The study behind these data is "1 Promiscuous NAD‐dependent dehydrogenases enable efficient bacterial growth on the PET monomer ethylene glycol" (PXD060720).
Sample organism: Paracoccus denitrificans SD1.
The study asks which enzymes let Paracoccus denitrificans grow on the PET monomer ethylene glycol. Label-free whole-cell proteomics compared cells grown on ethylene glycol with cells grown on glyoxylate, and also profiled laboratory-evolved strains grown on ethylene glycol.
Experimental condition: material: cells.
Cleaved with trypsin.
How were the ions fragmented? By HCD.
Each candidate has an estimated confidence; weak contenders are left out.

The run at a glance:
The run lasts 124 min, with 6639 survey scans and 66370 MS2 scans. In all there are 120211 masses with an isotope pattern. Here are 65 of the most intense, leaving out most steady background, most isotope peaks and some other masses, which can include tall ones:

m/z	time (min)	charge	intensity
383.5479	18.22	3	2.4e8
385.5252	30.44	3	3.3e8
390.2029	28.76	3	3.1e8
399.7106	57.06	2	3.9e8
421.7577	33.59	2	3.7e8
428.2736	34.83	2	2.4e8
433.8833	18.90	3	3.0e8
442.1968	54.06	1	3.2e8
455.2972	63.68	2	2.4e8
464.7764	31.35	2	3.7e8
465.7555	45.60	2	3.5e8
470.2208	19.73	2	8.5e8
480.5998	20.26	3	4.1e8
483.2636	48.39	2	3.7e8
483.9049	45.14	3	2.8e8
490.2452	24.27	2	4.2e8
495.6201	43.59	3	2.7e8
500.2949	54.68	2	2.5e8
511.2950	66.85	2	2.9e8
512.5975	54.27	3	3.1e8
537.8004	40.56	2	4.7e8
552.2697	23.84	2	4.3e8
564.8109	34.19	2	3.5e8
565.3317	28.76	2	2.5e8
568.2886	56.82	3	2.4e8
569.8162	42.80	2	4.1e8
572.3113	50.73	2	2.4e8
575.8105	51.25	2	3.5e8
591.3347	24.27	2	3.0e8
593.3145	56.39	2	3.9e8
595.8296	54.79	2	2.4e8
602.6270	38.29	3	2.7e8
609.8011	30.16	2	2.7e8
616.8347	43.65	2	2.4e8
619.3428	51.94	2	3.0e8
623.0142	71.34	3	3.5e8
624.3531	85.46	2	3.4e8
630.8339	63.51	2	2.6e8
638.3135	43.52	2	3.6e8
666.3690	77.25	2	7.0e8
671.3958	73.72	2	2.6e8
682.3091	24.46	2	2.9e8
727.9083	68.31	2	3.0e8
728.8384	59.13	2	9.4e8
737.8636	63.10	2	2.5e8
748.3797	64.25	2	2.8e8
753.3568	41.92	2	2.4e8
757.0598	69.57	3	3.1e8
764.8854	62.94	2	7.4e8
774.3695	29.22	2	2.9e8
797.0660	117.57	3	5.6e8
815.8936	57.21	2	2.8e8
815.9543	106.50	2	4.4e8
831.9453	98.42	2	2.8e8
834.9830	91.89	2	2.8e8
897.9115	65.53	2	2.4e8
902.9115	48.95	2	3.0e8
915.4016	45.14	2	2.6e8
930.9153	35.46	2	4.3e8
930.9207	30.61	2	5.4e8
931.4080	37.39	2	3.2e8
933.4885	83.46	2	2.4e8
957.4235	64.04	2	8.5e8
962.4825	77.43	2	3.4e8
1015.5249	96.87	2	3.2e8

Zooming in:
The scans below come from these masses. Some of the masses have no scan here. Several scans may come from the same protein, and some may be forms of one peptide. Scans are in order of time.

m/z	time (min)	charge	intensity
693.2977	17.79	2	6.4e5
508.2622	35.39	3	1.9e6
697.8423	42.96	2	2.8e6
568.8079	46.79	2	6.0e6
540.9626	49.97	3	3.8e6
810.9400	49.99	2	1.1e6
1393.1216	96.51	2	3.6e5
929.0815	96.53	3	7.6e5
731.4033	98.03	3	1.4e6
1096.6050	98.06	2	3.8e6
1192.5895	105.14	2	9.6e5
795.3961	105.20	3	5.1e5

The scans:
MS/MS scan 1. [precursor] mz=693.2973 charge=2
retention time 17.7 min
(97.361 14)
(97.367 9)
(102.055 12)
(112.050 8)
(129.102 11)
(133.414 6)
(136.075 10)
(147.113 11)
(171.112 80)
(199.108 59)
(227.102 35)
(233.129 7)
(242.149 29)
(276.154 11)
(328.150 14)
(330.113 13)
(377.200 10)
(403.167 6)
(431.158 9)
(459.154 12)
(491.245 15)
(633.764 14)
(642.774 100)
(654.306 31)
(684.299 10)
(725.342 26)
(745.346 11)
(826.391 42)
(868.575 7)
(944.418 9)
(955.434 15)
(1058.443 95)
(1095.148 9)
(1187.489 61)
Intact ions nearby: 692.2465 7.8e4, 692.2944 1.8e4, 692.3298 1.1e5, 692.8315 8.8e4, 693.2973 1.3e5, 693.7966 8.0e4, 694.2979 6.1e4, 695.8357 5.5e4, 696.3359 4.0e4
Best hit: TPECETAYNTEK
Confidence: 0.90
Source protein: Amino acid/amide ABC transporter substrate-binding protein, HAAT family (Pden_0052, A1AY25)
Annotated peaks:
y(1)+ 147.11
y(2)+ 276.15
y(3)+ 377.20
y(4)+ 491.25
y(5)+ 654.31
y(6)+ 725.34
y(7)+ 826.39
y(8)+ 955.43
y(9)+ 1058.44
y(10)+ 1187.49
y(11)++ 642.77
b(2)+ 199.11
b(3)+ 328.15
b(4)+ 431.16
y(1)-H2O+ 129.10
y(11)-H2O++ 633.76
a(2)+ 171.11
prec-H2O++ 684.30
internal-PE 227.10
internal-PEC 330.11
internal-PECE 459.15
immonium E 102.06
immonium Y 136.08

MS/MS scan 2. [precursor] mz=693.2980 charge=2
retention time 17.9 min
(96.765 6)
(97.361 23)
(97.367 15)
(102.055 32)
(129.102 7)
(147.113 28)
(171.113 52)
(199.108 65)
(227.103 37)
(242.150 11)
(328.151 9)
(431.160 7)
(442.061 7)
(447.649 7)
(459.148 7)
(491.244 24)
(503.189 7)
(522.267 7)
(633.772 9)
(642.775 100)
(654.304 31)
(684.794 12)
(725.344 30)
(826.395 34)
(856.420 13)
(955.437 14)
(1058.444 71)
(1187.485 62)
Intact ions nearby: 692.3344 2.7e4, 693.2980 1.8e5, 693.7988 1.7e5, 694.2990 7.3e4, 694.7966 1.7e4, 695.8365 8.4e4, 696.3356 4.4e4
The same precursor as scan 1 and at about the same time. Shared peaks include scan 1's y(4)+, y(5)+, y(6)+, y(7)+, y(8)+, y(9)+, y(10)+ and y(11)++.
Best hit: TPECETAYNTEK
Confidence: 0.90
Source protein: Amino acid/amide ABC transporter substrate-binding protein, HAAT family (Pden_0052, A1AY25)
Annotated peaks:
y(1)+ 147.11
y(4)+ 491.24
y(5)+ 654.30
y(6)+ 725.34
y(7)+ 826.40
y(8)+ 955.44
y(9)+ 1058.44
y(10)+ 1187.49
y(11)++ 642.78
b(2)+ 199.11
b(3)+ 328.15
b(4)+ 431.16
y(1)-H2O+ 129.10
y(11)-H2O++ 633.77
a(2)+ 171.11
internal-PE 227.10
immonium E 102.06

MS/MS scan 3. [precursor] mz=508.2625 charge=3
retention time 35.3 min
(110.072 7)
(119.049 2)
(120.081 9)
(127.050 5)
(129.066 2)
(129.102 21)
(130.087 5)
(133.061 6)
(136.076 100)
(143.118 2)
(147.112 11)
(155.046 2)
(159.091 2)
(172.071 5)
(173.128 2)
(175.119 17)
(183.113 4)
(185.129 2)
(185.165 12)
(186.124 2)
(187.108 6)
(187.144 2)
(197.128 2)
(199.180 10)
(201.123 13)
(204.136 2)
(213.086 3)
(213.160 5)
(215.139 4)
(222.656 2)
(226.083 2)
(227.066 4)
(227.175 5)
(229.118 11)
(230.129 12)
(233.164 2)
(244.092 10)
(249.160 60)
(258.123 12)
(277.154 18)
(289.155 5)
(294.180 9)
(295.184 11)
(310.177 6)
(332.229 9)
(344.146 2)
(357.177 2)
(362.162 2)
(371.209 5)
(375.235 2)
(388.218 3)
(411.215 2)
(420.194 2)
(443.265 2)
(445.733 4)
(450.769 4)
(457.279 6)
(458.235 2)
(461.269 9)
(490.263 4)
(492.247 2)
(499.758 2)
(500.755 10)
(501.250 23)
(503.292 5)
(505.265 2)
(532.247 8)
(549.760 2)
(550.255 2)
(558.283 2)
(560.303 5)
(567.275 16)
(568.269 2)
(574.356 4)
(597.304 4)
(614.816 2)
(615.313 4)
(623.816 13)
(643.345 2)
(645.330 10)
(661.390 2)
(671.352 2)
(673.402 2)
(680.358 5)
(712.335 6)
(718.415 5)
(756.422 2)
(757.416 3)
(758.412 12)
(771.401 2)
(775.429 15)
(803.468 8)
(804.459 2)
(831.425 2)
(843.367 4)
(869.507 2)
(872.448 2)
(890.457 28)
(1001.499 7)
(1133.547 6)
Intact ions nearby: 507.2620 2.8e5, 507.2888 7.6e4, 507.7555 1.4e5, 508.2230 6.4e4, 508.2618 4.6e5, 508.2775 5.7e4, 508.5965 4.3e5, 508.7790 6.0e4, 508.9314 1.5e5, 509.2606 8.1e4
Best hit: YLLDQN[Deamidated]GGSLEGKK
Confidence: 0.99
Source protein: Amino acid/amide ABC transporter substrate-binding protein, HAAT family (Pden_0052, A1AY25)
Annotated peaks:
y(1)+ 147.11
y(3)+ 332.23
y(4)+ 461.27
y(5)+ 574.36
y(6)+ 661.39
y(7)+ 718.42
y(8)+ 775.43
y(8)++ 388.22
y(9)+ 890.46
y(9)++ 445.73
y(11)+ 1133.55
y(11)++ 567.28
y(12)++ 623.82
y(13)++ 680.36
b(2)+ 277.15
b(4)+ 505.27
y(1)-H2O+ 129.10
y(1)-NH3+ 130.09
y(4)-H2O+ 443.27
y(8)-H2O+ 757.42
y(9)-H2O+ 872.45
y(10)-H2O++ 500.76
y(10)-NH3++ 501.25
y(12)-H2O++ 614.82
y(13)-H2O++ 671.35
b(5)-H2O+ 615.31
a(2)+ 249.16
internal-SL-CO 173.13
internal-SL-H2O 183.11
internal-GK 186.12
internal-LL-CO 199.18
internal-SL 201.12
internal-LL 227.18
internal-LD 229.12
internal-DQ 244.09
internal-LDQ 357.18
immonium Y 136.08

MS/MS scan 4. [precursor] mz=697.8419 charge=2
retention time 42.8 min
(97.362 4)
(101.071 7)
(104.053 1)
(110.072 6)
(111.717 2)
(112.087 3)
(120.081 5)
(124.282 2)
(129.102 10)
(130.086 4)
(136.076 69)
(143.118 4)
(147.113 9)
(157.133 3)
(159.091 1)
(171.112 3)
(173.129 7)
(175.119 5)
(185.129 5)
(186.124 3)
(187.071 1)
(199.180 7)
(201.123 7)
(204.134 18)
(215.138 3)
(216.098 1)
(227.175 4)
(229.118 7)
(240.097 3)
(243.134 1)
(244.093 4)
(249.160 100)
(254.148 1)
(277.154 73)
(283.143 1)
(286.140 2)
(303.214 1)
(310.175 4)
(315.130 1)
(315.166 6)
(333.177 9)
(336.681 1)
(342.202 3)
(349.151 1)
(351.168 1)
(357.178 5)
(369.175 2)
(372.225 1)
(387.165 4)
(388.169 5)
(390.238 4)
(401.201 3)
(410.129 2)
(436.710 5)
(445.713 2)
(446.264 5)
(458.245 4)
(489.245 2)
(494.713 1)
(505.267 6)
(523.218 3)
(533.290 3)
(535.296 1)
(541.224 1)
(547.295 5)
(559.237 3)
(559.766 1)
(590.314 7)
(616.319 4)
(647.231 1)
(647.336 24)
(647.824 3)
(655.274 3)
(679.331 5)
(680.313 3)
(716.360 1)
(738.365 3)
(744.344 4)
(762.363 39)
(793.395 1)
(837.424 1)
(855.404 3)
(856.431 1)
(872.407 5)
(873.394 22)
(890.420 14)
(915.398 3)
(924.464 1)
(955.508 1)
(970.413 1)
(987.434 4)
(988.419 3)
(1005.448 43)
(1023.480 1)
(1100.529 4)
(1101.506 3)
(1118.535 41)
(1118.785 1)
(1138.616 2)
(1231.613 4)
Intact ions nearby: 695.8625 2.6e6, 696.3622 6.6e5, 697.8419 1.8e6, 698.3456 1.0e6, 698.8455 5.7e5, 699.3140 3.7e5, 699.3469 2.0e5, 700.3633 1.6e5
Relative to scan 3, this peptide measures about 128.10 Da lighter. Shared peaks include that scan's b(2)+, b(4)+ and y(1)+. Shifted by that mass: scan 3's y(3)+ to 204.13 (y(2)+ here), y(4)+ to 333.18 (y(3)+ here), y(5)+ to 446.26 (y(4)+ here), y(6)+ to 533.29 (y(5)+ here), y(7)+ to 590.31 (y(6)+ here).
Best hit: YLLDQN[Deamidated]GGSLEGK
Confidence: 0.99
Source protein: Amino acid/amide ABC transporter substrate-binding protein, HAAT family (Pden_0052, A1AY25)
Annotated peaks:
y(1)+ 147.11
y(2)+ 204.13
y(3)+ 333.18
y(4)+ 446.26
y(5)+ 533.29
y(6)+ 590.31
y(7)+ 647.34
y(8)+ 762.36
y(9)+ 890.42
y(9)++ 445.71
y(10)+ 1005.45
y(11)+ 1118.54
y(11)++ 559.77
y(12)+ 1231.61
b(2)+ 277.15
b(3)+ 390.24
b(4)+ 505.27
y(1)-H2O+ 129.10
y(1)-NH3+ 130.09
y(2)-H2O+ 186.12
y(3)-H2O+ 315.17
y(8)-H2O+ 744.34
y(9)-H2O+ 872.41
y(9)-NH3+ 873.39
y(9)-H2O++ 436.71
y(10)-H2O+ 987.43
y(10)-NH3+ 988.42
y(10)-NH3++ 494.71
y(11)-H2O+ 1100.53
y(11)-NH3+ 1101.51
b(3)-H2O+ 372.23
a(2)+ 249.16
internal-SL-CO 173.13
internal-EG 187.07
internal-LL-CO 199.18
internal-SL 201.12
internal-LE-CO 215.14
internal-DQ-CO 216.10
internal-LL 227.18
internal-LD 229.12
internal-LE 243.13
internal-DQ 244.09
internal-LLD 342.20
internal-LDQ 357.18
immonium Q 101.07
immonium Y 136.08

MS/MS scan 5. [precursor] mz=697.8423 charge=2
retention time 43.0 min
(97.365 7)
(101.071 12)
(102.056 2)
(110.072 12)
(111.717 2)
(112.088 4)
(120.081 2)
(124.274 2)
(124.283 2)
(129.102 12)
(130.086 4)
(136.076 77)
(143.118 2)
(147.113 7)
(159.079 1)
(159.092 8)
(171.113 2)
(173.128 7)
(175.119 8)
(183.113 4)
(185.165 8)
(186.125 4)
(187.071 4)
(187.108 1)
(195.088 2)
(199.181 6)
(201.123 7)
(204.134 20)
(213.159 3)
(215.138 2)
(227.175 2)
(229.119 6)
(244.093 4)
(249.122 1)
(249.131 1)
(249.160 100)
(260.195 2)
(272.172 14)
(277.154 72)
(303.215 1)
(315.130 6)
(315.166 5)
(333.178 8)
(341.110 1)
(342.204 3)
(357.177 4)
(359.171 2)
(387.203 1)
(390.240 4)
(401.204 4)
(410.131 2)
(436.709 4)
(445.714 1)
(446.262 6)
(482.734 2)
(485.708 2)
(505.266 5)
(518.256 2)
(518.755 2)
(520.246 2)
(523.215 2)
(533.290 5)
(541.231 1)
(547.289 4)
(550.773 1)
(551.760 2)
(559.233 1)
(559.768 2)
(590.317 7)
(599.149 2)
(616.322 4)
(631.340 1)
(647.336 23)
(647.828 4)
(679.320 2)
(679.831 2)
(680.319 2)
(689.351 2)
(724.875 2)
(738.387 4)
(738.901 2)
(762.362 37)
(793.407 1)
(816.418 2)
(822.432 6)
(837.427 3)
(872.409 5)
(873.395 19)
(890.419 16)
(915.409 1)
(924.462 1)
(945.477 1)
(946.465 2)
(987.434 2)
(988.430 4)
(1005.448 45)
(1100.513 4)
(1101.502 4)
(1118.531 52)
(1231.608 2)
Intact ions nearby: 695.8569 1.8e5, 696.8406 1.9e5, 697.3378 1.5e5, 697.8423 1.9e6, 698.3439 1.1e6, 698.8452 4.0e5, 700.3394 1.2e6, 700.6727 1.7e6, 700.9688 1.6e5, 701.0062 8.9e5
The same precursor as scan 4 and at about the same time. The peaks in common include scan 4's y(7)+, y(8)+, y(9)+, y(9)++, y(10)+, y(11)+, y(11)++ and y(12)+.
Best hit: YLLDQN[Deamidated]GGSLEGK
Confidence: 0.99
Source protein: Amino acid/amide ABC transporter substrate-binding protein, HAAT family (Pden_0052, A1AY25)
Annotated peaks:
y(1)+ 147.11
y(2)+ 204.13
y(3)+ 333.18
y(4)+ 446.26
y(5)+ 533.29
y(6)+ 590.32
y(7)+ 647.34
y(8)+ 762.36
y(9)+ 890.42
y(9)++ 445.71
y(10)+ 1005.45
y(11)+ 1118.53
y(11)++ 559.77
y(12)+ 1231.61
b(2)+ 277.15
b(3)+ 390.24
b(4)+ 505.27
y(1)-H2O+ 129.10
y(1)-NH3+ 130.09
y(2)-H2O+ 186.13
y(2)-NH3+ 187.11
y(3)-H2O+ 315.17
y(9)-H2O+ 872.41
y(9)-NH3+ 873.40
y(9)-H2O++ 436.71
y(10)-H2O+ 987.43
y(10)-NH3+ 988.43
y(11)-H2O+ 1100.51
y(11)-NH3+ 1101.50
a(2)+ 249.16
internal-SL-CO 173.13
internal-SL-H2O 183.11
internal-EG 187.07
internal-LL-CO 199.18
internal-SL 201.12
internal-LL 227.18
internal-LD 229.12
internal-DQ 244.09
internal-LLD 342.20
internal-LDQ 357.18
immonium Q 101.07
immonium E 102.06
immonium Y 136.08

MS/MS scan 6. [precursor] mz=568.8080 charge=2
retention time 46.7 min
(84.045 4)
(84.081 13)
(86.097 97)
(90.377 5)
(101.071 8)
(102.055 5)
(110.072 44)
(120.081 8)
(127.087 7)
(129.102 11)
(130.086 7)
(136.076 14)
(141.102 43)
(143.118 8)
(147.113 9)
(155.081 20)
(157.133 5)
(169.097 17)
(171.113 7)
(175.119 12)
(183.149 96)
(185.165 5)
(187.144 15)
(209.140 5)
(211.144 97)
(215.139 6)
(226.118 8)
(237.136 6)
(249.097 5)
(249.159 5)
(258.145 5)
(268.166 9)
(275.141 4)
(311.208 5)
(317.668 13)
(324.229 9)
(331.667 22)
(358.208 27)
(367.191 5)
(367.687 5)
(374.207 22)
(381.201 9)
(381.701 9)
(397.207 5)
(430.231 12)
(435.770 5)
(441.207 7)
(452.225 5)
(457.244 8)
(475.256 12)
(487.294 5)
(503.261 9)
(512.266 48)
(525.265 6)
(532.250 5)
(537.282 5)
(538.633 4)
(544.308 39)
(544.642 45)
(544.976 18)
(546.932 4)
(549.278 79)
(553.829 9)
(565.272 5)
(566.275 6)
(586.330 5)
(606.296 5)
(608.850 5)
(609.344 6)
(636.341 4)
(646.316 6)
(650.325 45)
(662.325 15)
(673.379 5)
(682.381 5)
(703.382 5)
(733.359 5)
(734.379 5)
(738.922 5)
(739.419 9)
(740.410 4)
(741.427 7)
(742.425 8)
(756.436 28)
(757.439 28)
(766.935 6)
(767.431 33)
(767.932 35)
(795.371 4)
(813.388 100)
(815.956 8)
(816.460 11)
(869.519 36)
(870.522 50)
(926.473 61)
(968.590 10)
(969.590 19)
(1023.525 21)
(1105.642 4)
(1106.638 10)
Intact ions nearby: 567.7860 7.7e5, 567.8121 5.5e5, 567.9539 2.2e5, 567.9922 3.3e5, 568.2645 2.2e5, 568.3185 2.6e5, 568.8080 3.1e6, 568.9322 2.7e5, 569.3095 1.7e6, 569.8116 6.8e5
Best hit: IPLYTPGYGR
Confidence: 0.99
Source protein: Amino acid/amide ABC transporter substrate-binding protein, HAAT family (Pden_0052, A1AY25)
Annotated peaks:
y(1)+ 175.12
y(4)+ 452.23
y(5)+ 549.28
y(5)++ 275.14
y(6)+ 650.33
y(7)+ 813.39
y(8)+ 926.47
y(9)+ 1023.53
y(9)++ 512.27
b(2)+ 211.14
b(3)+ 324.23
b(4)+ 487.29
y(5)-NH3+ 532.25
y(7)-H2O+ 795.37
y(9)-H2O++ 503.26
a(2)+ 183.15
internal-PG-CO 127.09
internal-PG 155.08
internal-PLY 374.21
internal-PLYT 475.26
immonium L/I 86.10
immonium Y 136.08

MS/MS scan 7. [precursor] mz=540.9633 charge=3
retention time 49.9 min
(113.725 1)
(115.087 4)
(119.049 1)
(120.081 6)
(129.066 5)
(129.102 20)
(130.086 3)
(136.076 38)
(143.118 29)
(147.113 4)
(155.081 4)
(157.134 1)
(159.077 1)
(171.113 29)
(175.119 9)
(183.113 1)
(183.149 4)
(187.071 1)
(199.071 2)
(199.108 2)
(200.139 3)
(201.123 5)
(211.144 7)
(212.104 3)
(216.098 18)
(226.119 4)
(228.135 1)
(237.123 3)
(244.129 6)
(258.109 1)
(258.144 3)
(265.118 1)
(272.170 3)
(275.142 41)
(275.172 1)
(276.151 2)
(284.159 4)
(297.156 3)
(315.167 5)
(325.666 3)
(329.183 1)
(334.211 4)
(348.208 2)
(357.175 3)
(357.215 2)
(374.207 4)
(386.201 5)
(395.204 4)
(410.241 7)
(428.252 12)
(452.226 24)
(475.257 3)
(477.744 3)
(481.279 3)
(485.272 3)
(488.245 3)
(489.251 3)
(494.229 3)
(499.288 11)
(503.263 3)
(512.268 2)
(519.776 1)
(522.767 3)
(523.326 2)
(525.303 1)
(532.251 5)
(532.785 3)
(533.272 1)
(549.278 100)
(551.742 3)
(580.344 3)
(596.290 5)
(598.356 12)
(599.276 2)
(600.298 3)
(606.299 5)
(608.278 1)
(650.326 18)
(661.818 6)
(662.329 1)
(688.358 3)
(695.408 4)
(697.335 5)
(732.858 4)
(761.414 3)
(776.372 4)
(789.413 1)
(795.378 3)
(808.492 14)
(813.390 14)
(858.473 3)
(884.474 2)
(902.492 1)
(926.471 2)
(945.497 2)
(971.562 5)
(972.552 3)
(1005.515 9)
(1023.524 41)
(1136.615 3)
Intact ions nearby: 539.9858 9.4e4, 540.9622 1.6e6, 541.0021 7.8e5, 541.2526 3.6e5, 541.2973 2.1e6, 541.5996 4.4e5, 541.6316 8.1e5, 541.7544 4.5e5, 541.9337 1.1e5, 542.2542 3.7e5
Compared with scan 6, this peptide measures about 484.27 Da heavier. Recurring here: that scan's y(4)+, y(5)+, y(5)++, y(6)+, y(7)+, y(8)+, y(9)+ and y(9)++. Moved by the same mass: that scan's b(2)+ to 695.41 (b(7)+ here), b(3)+ to 808.49 (b(8)+ here), b(4)+ to 971.56 (b(9)+ here).
Best hit: VAADKIPLYTPGYGR
Confidence: 0.99
Source protein: Amino acid/amide ABC transporter substrate-binding protein, HAAT family (Pden_0052, A1AY25)
Annotated peaks:
y(1)+ 175.12
y(3)+ 395.20
y(4)+ 452.23
y(5)+ 549.28
y(5)++ 275.14
y(6)+ 650.33
y(6)++ 325.67
y(7)+ 813.39
y(8)+ 926.47
y(9)+ 1023.52
y(9)++ 512.27
y(10)+ 1136.62
b(2)+ 171.11
b(4)+ 357.18
b(5)+ 485.27
b(6)+ 598.36
b(7)+ 695.41
b(7)++ 348.21
b(8)+ 808.49
b(9)+ 971.56
y(5)-NH3+ 532.25
y(7)-H2O+ 795.38
y(9)-H2O+ 1005.52
y(9)-H2O++ 503.26
b(6)-H2O+ 580.34
a(2)+ 143.12
a(4)+ 329.18
internal-PG 155.08
internal-AD-CO 159.08
internal-IP-CO 183.15
internal-AD 187.07
internal-TP 199.11
internal-IP 211.14
internal-YT-CO 237.12
internal-DK 244.13
internal-AAD 258.11
internal-YT 265.12
internal-ADK 315.17
internal-DKI 357.22
internal-PLY 374.21
internal-AADK 386.20
internal-ADKI 428.25
internal-PLYT 475.26
immonium Y 136.08

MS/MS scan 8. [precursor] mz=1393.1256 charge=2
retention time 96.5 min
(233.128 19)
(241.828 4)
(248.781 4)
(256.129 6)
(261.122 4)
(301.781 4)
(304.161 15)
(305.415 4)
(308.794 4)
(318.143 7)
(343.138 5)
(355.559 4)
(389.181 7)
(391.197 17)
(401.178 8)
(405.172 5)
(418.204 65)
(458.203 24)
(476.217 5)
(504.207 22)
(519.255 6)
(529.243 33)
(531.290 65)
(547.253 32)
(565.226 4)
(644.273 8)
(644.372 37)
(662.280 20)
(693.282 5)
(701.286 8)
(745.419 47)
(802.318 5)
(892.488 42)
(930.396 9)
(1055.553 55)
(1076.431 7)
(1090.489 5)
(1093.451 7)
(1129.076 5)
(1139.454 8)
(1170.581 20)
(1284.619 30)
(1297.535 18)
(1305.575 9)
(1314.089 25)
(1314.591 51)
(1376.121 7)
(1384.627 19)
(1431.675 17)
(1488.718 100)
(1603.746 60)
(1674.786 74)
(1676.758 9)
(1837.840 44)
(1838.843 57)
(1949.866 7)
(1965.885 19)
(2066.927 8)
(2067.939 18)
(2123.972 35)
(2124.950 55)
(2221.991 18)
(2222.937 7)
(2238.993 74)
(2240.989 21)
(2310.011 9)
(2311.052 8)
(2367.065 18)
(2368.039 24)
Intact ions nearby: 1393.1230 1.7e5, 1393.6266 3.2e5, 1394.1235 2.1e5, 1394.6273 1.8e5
Best hit: TGPYGAN[Deamidated]GTQYADGFNDYFTLLNER
Confidence: 0.98
Source protein: Amino acid/amide ABC transporter substrate-binding protein, HAAT family (Pden_0052, A1AY25)
Annotated peaks:
y(2)+ 304.16
y(3)+ 418.20
y(4)+ 531.29
y(5)+ 644.37
y(6)+ 745.42
y(7)+ 892.49
y(8)+ 1055.55
y(9)+ 1170.58
y(10)+ 1284.62
y(11)+ 1431.68
y(12)+ 1488.72
y(13)+ 1603.75
y(14)+ 1674.79
y(15)+ 1837.84
y(16)+ 1965.89
y(17)+ 2066.93
y(18)+ 2123.97
y(19)+ 2238.99
y(20)+ 2310.01
y(21)+ 2367.07
y(23)++ 1314.09
b(3)+ 256.13
b(5)+ 476.22
b(6)+ 547.25
b(7)+ 662.28
b(13)+ 1297.54
b(22)+ 2368.04
y(19)-NH3+ 2221.99
y(23)-NH3++ 1305.58
b(4)-H2O+ 401.18
b(5)-H2O+ 458.20
b(6)-H2O+ 529.24
b(7)-H2O+ 644.27
b(8)-H2O+ 701.29
b(10)-H2O+ 930.40
b(11)-H2O+ 1093.45
a(6)+ 519.26
prec-NH3++ 1384.63
internal-PY-CO 233.13
internal-PY 261.12
internal-GPY 318.14
internal-PYGA 389.18
internal-PYGAN[Deamidated] 504.21
y(23)++ 13C 1314.59
y(15)+ 13C 1838.84
y(17)+ 13C 2067.94

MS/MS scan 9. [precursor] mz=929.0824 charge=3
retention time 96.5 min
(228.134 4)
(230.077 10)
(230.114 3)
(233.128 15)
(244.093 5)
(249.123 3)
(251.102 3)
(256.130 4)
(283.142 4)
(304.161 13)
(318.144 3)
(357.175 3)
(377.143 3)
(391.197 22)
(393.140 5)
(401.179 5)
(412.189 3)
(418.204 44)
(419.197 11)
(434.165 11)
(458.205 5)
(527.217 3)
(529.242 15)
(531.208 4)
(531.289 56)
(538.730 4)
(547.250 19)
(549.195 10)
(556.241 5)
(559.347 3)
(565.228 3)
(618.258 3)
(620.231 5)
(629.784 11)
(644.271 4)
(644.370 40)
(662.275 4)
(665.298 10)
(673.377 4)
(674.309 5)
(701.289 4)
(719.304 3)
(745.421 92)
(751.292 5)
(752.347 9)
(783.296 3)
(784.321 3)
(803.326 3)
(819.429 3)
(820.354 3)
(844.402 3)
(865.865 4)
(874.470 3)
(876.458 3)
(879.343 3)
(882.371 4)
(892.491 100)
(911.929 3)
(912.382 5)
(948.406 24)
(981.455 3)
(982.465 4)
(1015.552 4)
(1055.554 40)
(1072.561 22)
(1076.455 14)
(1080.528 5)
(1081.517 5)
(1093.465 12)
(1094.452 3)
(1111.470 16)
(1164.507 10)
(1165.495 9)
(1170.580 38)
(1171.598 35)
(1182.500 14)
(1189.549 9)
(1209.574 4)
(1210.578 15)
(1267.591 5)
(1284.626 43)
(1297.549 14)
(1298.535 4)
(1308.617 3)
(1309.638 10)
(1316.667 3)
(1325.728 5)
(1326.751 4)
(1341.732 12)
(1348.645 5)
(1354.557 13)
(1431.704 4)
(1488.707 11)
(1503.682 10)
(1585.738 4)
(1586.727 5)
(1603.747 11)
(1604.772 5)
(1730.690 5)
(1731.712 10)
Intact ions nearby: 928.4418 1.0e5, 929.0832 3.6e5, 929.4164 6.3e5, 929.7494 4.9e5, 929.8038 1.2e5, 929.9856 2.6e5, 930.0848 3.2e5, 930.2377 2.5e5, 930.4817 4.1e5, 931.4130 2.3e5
The same neutral mass as scan 8, at another charge and at about the same time. Recurring here: scan 8's y(6)+, y(7)+, y(8)+, y(9)+, y(10)+, y(11)+, y(12)+ and y(13)+.
Best hit: TGPYGAN[Deamidated]GTQYADGFNDYFTLLNER
Confidence: 0.99
Source protein: Amino acid/amide ABC transporter substrate-binding protein, HAAT family (Pden_0052, A1AY25)
Annotated peaks:
y(2)+ 304.16
y(3)+ 418.20
y(4)+ 531.29
y(5)+ 644.37
y(6)+ 745.42
y(7)+ 892.49
y(8)+ 1055.55
y(9)+ 1170.58
y(10)+ 1284.63
y(11)+ 1431.70
y(12)+ 1488.71
y(13)+ 1603.75
b(3)+ 256.13
b(4)+ 419.20
b(6)+ 547.25
b(7)+ 662.28
b(8)+ 719.30
b(9)+ 820.35
b(10)+ 948.41
b(11)+ 1111.47
b(12)+ 1182.50
b(13)+ 1297.55
b(14)+ 1354.56
b(17)+ 1730.69
y(7)-H2O+ 874.47
y(10)-NH3+ 1267.59
y(13)-H2O+ 1585.74
y(13)-NH3+ 1586.73
b(4)-H2O+ 401.18
b(5)-H2O+ 458.21
b(6)-H2O+ 529.24
b(7)-H2O+ 644.27
b(8)-H2O+ 701.29
b(9)-NH3+ 803.33
b(11)-H2O+ 1093.47
b(11)-NH3+ 1094.45
b(12)-H2O+ 1164.51
b(12)-NH3+ 1165.50
a(3)+ 228.13
a(4)+ 391.20
internal-ND 230.08
internal-TQ 230.11
internal-NE 244.09
internal-FT 249.12
internal-GPY 318.14
internal-LNE 357.18
internal-FND 377.14
internal-NDY 393.14
internal-YFT 412.19
internal-DGFN 434.17
internal-DYFT 527.22

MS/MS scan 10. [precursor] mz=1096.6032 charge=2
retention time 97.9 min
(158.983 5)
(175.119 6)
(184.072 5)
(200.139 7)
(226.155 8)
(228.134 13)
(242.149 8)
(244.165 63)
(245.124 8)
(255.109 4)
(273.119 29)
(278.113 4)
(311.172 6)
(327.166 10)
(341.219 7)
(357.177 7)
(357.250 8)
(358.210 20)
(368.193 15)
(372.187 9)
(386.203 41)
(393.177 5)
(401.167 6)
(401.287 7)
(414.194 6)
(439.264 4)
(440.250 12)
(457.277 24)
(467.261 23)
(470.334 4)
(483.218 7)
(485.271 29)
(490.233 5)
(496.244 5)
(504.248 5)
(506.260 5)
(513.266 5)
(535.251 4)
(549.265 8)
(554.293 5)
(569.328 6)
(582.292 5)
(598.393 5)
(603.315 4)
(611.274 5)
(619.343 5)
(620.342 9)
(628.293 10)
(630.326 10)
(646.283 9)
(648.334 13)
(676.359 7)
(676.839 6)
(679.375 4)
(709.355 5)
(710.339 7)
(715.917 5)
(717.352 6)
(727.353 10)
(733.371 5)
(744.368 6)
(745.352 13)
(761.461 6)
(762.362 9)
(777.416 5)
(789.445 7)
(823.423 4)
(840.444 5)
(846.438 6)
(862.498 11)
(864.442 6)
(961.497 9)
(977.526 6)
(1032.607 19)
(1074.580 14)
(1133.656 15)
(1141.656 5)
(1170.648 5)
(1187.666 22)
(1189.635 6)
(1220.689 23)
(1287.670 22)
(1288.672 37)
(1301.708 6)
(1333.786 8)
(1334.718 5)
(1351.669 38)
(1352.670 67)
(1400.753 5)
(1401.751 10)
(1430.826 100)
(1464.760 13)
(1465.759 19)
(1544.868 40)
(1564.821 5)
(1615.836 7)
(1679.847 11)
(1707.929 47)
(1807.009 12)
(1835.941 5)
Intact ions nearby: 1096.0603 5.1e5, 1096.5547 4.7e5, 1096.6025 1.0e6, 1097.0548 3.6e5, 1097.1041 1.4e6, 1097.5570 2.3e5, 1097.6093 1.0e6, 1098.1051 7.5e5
Best hit: GSGALVYNPLSTGITYQLIPK
Confidence: 0.99
Source protein: Amino acid/amide ABC transporter substrate-binding protein, HAAT family (Pden_0052, A1AY25)
Annotated peaks:
y(2)+ 244.17
y(3)+ 357.25
y(4)+ 470.33
y(5)+ 598.39
y(6)+ 761.46
y(7)+ 862.50
y(9)+ 1032.61
y(10)+ 1133.66
y(11)+ 1220.69
y(13)+ 1430.83
y(13)++ 715.92
y(14)+ 1544.87
y(15)+ 1707.93
y(16)+ 1807.01
b(4)+ 273.12
b(5)+ 386.20
b(6)+ 485.27
b(7)+ 648.33
b(18)+ 1835.94
y(2)-H2O+ 226.16
b(3)-H2O+ 184.07
b(4)-H2O+ 255.11
b(5)-H2O+ 368.19
b(6)-H2O+ 467.26
b(7)-H2O+ 630.33
b(8)-H2O+ 744.37
b(8)-NH3+ 745.35
a(4)+ 245.12
a(5)+ 358.21
a(6)+ 457.28
a(7)+ 620.34
internal-QL 242.15
internal-YN 278.11
internal-GALV 341.22
internal-TYQ 393.18
internal-ITYQ 506.26
internal-PLSTGI 569.33

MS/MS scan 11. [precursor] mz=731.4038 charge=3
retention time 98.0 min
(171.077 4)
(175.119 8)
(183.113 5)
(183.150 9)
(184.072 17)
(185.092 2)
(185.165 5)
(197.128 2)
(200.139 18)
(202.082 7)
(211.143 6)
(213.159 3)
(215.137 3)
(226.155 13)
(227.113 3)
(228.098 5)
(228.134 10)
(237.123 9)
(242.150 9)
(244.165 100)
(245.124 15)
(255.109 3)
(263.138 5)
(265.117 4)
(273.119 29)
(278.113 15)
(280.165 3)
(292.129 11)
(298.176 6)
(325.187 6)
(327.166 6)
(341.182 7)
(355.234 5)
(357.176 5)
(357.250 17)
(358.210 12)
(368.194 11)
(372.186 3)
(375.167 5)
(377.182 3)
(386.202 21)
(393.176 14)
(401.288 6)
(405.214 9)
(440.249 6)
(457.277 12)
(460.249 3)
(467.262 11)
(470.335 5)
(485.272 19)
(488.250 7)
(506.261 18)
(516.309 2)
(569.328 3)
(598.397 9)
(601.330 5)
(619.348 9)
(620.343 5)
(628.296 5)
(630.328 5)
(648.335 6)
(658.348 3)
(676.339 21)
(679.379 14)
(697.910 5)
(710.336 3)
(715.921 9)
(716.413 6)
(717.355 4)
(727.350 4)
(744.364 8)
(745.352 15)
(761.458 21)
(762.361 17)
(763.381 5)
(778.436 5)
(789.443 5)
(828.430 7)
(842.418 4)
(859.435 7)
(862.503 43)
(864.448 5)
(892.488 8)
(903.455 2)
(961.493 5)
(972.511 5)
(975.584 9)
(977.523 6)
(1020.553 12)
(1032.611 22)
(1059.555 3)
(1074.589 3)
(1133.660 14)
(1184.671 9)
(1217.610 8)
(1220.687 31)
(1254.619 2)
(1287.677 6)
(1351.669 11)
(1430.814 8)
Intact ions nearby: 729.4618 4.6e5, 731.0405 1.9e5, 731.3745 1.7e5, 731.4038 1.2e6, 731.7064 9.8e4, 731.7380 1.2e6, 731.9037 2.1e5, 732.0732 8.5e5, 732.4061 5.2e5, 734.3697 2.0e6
Same neutral mass as scan 10, in a different charge state and at about the same time. Recurring here: that scan's y(5)+, y(6)+, y(7)+, y(9)+, y(10)+, y(11)+, y(13)+ and y(13)++.
Best hit: GSGALVYNPLSTGITYQLIPK
Confidence: 0.99
Source protein: Amino acid/amide ABC transporter substrate-binding protein, HAAT family (Pden_0052, A1AY25)
Annotated peaks:
y(2)+ 244.17
y(3)+ 357.25
y(4)+ 470.34
y(5)+ 598.40
y(6)+ 761.46
y(7)+ 862.50
y(8)+ 975.58
y(9)+ 1032.61
y(10)+ 1133.66
y(11)+ 1220.69
y(13)+ 1430.81
y(13)++ 715.92
b(3)+ 202.08
b(4)+ 273.12
b(5)+ 386.20
b(6)+ 485.27
b(7)+ 648.34
b(9)+ 859.44
b(10)+ 972.51
b(11)+ 1059.56
b(13)+ 1217.61
y(2)-H2O+ 226.16
b(3)-H2O+ 184.07
b(4)-H2O+ 255.11
b(5)-H2O+ 368.19
b(6)-H2O+ 467.26
b(7)-H2O+ 630.33
b(8)-H2O+ 744.36
b(8)-NH3+ 745.35
b(9)-NH3+ 842.42
a(4)+ 245.12
a(5)+ 358.21
a(6)+ 457.28
a(7)+ 620.34
internal-PL-CO 183.15
internal-LV-CO 185.17
internal-IT-H2O 197.13
internal-PL 211.14
internal-LV 213.16
internal-IT 215.14
internal-TY-CO 237.12
internal-QL 242.15
internal-VY 263.14
internal-TY 265.12
internal-YN 278.11
internal-PLS-H2O 280.17
internal-YQ 292.13
internal-PLS 298.18
internal-NPL 325.19
internal-QLI 355.23
internal-YNP 375.17
internal-VYN 377.18
internal-TYQ 393.18
internal-YQL 405.21
internal-YNPL 488.25
internal-ITYQ 506.26
internal-PLSTGI 569.33

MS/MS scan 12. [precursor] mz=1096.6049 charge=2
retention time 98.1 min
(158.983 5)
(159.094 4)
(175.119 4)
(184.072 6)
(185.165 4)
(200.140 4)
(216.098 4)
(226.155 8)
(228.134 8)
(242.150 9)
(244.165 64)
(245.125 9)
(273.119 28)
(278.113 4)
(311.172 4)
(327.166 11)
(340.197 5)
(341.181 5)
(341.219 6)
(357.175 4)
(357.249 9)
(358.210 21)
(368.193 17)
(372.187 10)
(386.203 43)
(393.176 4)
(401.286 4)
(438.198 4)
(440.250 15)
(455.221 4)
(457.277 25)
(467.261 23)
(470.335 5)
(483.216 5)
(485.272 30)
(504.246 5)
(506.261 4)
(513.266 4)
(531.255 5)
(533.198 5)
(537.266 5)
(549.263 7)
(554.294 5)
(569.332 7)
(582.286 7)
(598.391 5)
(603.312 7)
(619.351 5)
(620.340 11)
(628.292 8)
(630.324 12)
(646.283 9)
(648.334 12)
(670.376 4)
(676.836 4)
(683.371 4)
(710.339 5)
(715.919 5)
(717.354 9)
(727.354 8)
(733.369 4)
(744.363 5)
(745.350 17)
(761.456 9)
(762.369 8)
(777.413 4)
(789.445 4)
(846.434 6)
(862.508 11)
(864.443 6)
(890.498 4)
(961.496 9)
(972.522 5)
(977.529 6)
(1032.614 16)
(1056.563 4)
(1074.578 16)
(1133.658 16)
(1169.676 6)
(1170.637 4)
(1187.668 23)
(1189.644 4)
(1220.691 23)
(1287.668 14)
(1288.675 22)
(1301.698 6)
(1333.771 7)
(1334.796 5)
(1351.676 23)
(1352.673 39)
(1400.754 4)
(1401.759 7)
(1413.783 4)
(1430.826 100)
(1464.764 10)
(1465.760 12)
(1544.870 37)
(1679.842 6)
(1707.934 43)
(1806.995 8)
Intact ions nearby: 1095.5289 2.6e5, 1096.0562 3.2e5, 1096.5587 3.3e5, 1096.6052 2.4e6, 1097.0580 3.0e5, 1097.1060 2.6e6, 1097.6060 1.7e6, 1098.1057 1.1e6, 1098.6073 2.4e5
Same precursor as scan 10 and at about the same time. Shared peaks include scan 10's y(9)+, y(10)+, y(11)+, y(13)+, y(13)++, y(14)+, y(15)+ and y(16)+.
Best hit: GSGALVYNPLSTGITYQLIPK
Confidence: 0.99
Source protein: Amino acid/amide ABC transporter substrate-binding protein, HAAT family (Pden_0052, A1AY25)
Annotated peaks:
y(2)+ 244.17
y(3)+ 357.25
y(4)+ 470.34
y(5)+ 598.39
y(6)+ 761.46
y(7)+ 862.51
y(9)+ 1032.61
y(10)+ 1133.66
y(11)+ 1220.69
y(12)+ 1333.77
y(13)+ 1430.83
y(13)++ 715.92
y(14)+ 1544.87
y(15)+ 1707.93
y(16)+ 1807.00
b(4)+ 273.12
b(5)+ 386.20
b(6)+ 485.27
b(7)+ 648.33
b(10)+ 972.52
y(2)-H2O+ 226.16
b(3)-H2O+ 184.07
b(5)-H2O+ 368.19
b(6)-H2O+ 467.26
b(7)-H2O+ 630.32
b(8)-H2O+ 744.36
b(8)-NH3+ 745.35
a(4)+ 245.13
a(5)+ 358.21
a(6)+ 457.28
a(7)+ 620.34
internal-SGA 216.10
internal-QL 242.15
internal-YN 278.11
internal-GALV 341.22
internal-TYQ 393.18
internal-ITYQ 506.26
internal-PLSTGI 569.33

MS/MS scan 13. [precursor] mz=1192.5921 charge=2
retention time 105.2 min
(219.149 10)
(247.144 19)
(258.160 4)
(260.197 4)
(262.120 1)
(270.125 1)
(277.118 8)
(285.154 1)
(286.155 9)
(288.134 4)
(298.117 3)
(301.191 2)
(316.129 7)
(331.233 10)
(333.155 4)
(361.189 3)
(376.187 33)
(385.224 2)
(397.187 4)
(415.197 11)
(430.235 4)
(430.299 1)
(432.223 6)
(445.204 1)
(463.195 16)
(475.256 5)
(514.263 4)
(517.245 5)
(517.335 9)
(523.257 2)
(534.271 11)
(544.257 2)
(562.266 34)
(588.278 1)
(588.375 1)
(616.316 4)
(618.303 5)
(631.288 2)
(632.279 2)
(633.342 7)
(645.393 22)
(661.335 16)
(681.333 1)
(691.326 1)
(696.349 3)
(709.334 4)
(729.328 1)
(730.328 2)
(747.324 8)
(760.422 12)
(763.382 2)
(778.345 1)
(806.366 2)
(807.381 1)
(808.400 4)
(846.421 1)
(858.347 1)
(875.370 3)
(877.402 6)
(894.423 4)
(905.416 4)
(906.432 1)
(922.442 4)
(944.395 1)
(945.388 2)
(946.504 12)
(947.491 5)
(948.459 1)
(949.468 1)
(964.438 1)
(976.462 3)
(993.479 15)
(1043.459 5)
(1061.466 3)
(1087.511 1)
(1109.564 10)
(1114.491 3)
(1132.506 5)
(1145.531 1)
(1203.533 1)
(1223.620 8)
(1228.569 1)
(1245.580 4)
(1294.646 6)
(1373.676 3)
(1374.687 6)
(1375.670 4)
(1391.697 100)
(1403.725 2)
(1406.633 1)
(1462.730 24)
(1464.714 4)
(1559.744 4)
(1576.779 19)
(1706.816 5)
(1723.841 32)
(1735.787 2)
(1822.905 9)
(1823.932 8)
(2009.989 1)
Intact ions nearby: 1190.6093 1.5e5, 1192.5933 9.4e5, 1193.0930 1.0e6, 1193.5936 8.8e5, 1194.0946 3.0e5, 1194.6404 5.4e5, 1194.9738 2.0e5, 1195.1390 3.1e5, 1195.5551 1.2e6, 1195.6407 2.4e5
Best hit: VFEWVFNAPANYWDGASVAIK
Confidence: 0.99
Source protein: Amino acid/amide ABC transporter substrate-binding protein, HAAT family (Pden_0052, A1AY25)
Annotated peaks:
y(2)+ 260.20
y(3)+ 331.23
y(4)+ 430.30
y(5)+ 517.34
y(6)+ 588.38
y(7)+ 645.39
y(8)+ 760.42
y(9)+ 946.50
y(10)+ 1109.56
y(11)+ 1223.62
y(12)+ 1294.65
y(13)+ 1391.70
y(13)++ 696.35
y(14)+ 1462.73
y(15)+ 1576.78
y(16)+ 1723.84
y(17)+ 1822.91
b(2)+ 247.14
b(3)+ 376.19
b(4)+ 562.27
b(5)+ 661.34
b(6)+ 808.40
b(7)+ 922.44
b(8)+ 993.48
y(13)-H2O+ 1373.68
y(13)-NH3+ 1374.69
y(15)-NH3+ 1559.74
y(16)-NH3+ 1706.82
b(4)-H2O+ 544.26
b(7)-NH3+ 905.42
b(8)-NH3+ 976.46
a(2)+ 219.15
a(4)+ 534.27
a(5)+ 633.34
internal-WV-CO 258.16
internal-FN 262.12
internal-FE 277.12
internal-WV 286.16
internal-EW-CO 288.13
internal-EW-H2O 298.12
internal-EW 316.13
internal-FNA 333.16
internal-VFN 361.19
internal-EWV-H2O 397.19
internal-EWV 415.20
internal-VFNA 432.22
internal-FEW 463.20
internal-PANYW 632.28

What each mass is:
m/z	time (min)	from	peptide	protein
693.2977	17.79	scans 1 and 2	TPECETAYNTEK	Amino acid/amide ABC transporter substrate-binding protein, HAAT family (A1AY25)
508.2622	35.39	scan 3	YLLDQN[Deamidated]GGSLEGKK	Amino acid/amide ABC transporter substrate-binding protein, HAAT family (A1AY25)
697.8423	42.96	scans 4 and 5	YLLDQN[Deamidated]GGSLEGK	Amino acid/amide ABC transporter substrate-binding protein, HAAT family (A1AY25)
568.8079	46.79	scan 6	IPLYTPGYGR	Amino acid/amide ABC transporter substrate-binding protein, HAAT family (A1AY25)
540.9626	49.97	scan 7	VAADKIPLYTPGYGR	Amino acid/amide ABC transporter substrate-binding protein, HAAT family (A1AY25)
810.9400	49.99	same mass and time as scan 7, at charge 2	VAADKIPLYTPGYGR	Amino acid/amide ABC transporter substrate-binding protein, HAAT family (A1AY25)
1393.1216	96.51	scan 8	TGPYGAN[Deamidated]GTQYADGFNDYFTLLNER	Amino acid/amide ABC transporter substrate-binding protein, HAAT family (A1AY25)
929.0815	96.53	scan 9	TGPYGAN[Deamidated]GTQYADGFNDYFTLLNER	Amino acid/amide ABC transporter substrate-binding protein, HAAT family (A1AY25)
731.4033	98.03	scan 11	GSGALVYNPLSTGITYQLIPK	Amino acid/amide ABC transporter substrate-binding protein, HAAT family (A1AY25)
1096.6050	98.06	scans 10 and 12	GSGALVYNPLSTGITYQLIPK	Amino acid/amide ABC transporter substrate-binding protein, HAAT family (A1AY25)
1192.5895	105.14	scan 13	VFEWVFNAPANYWDGASVAIK	Amino acid/amide ABC transporter substrate-binding protein, HAAT family (A1AY25)
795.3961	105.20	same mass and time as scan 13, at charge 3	VFEWVFNAPANYWDGASVAIK	Amino acid/amide ABC transporter substrate-binding protein, HAAT family (A1AY25)

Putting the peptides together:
- Scans 1, 2, 3, 4, 5, 6, 7, 8, 9, 10, 11, 12 and 13: 8 peptides of Amino acid/amide ABC transporter substrate-binding protein, HAAT family (Pden_0052, A1AY25). These scans cover residues 32-56, 67-78, 88-123 and 131-165 of its 426 residues.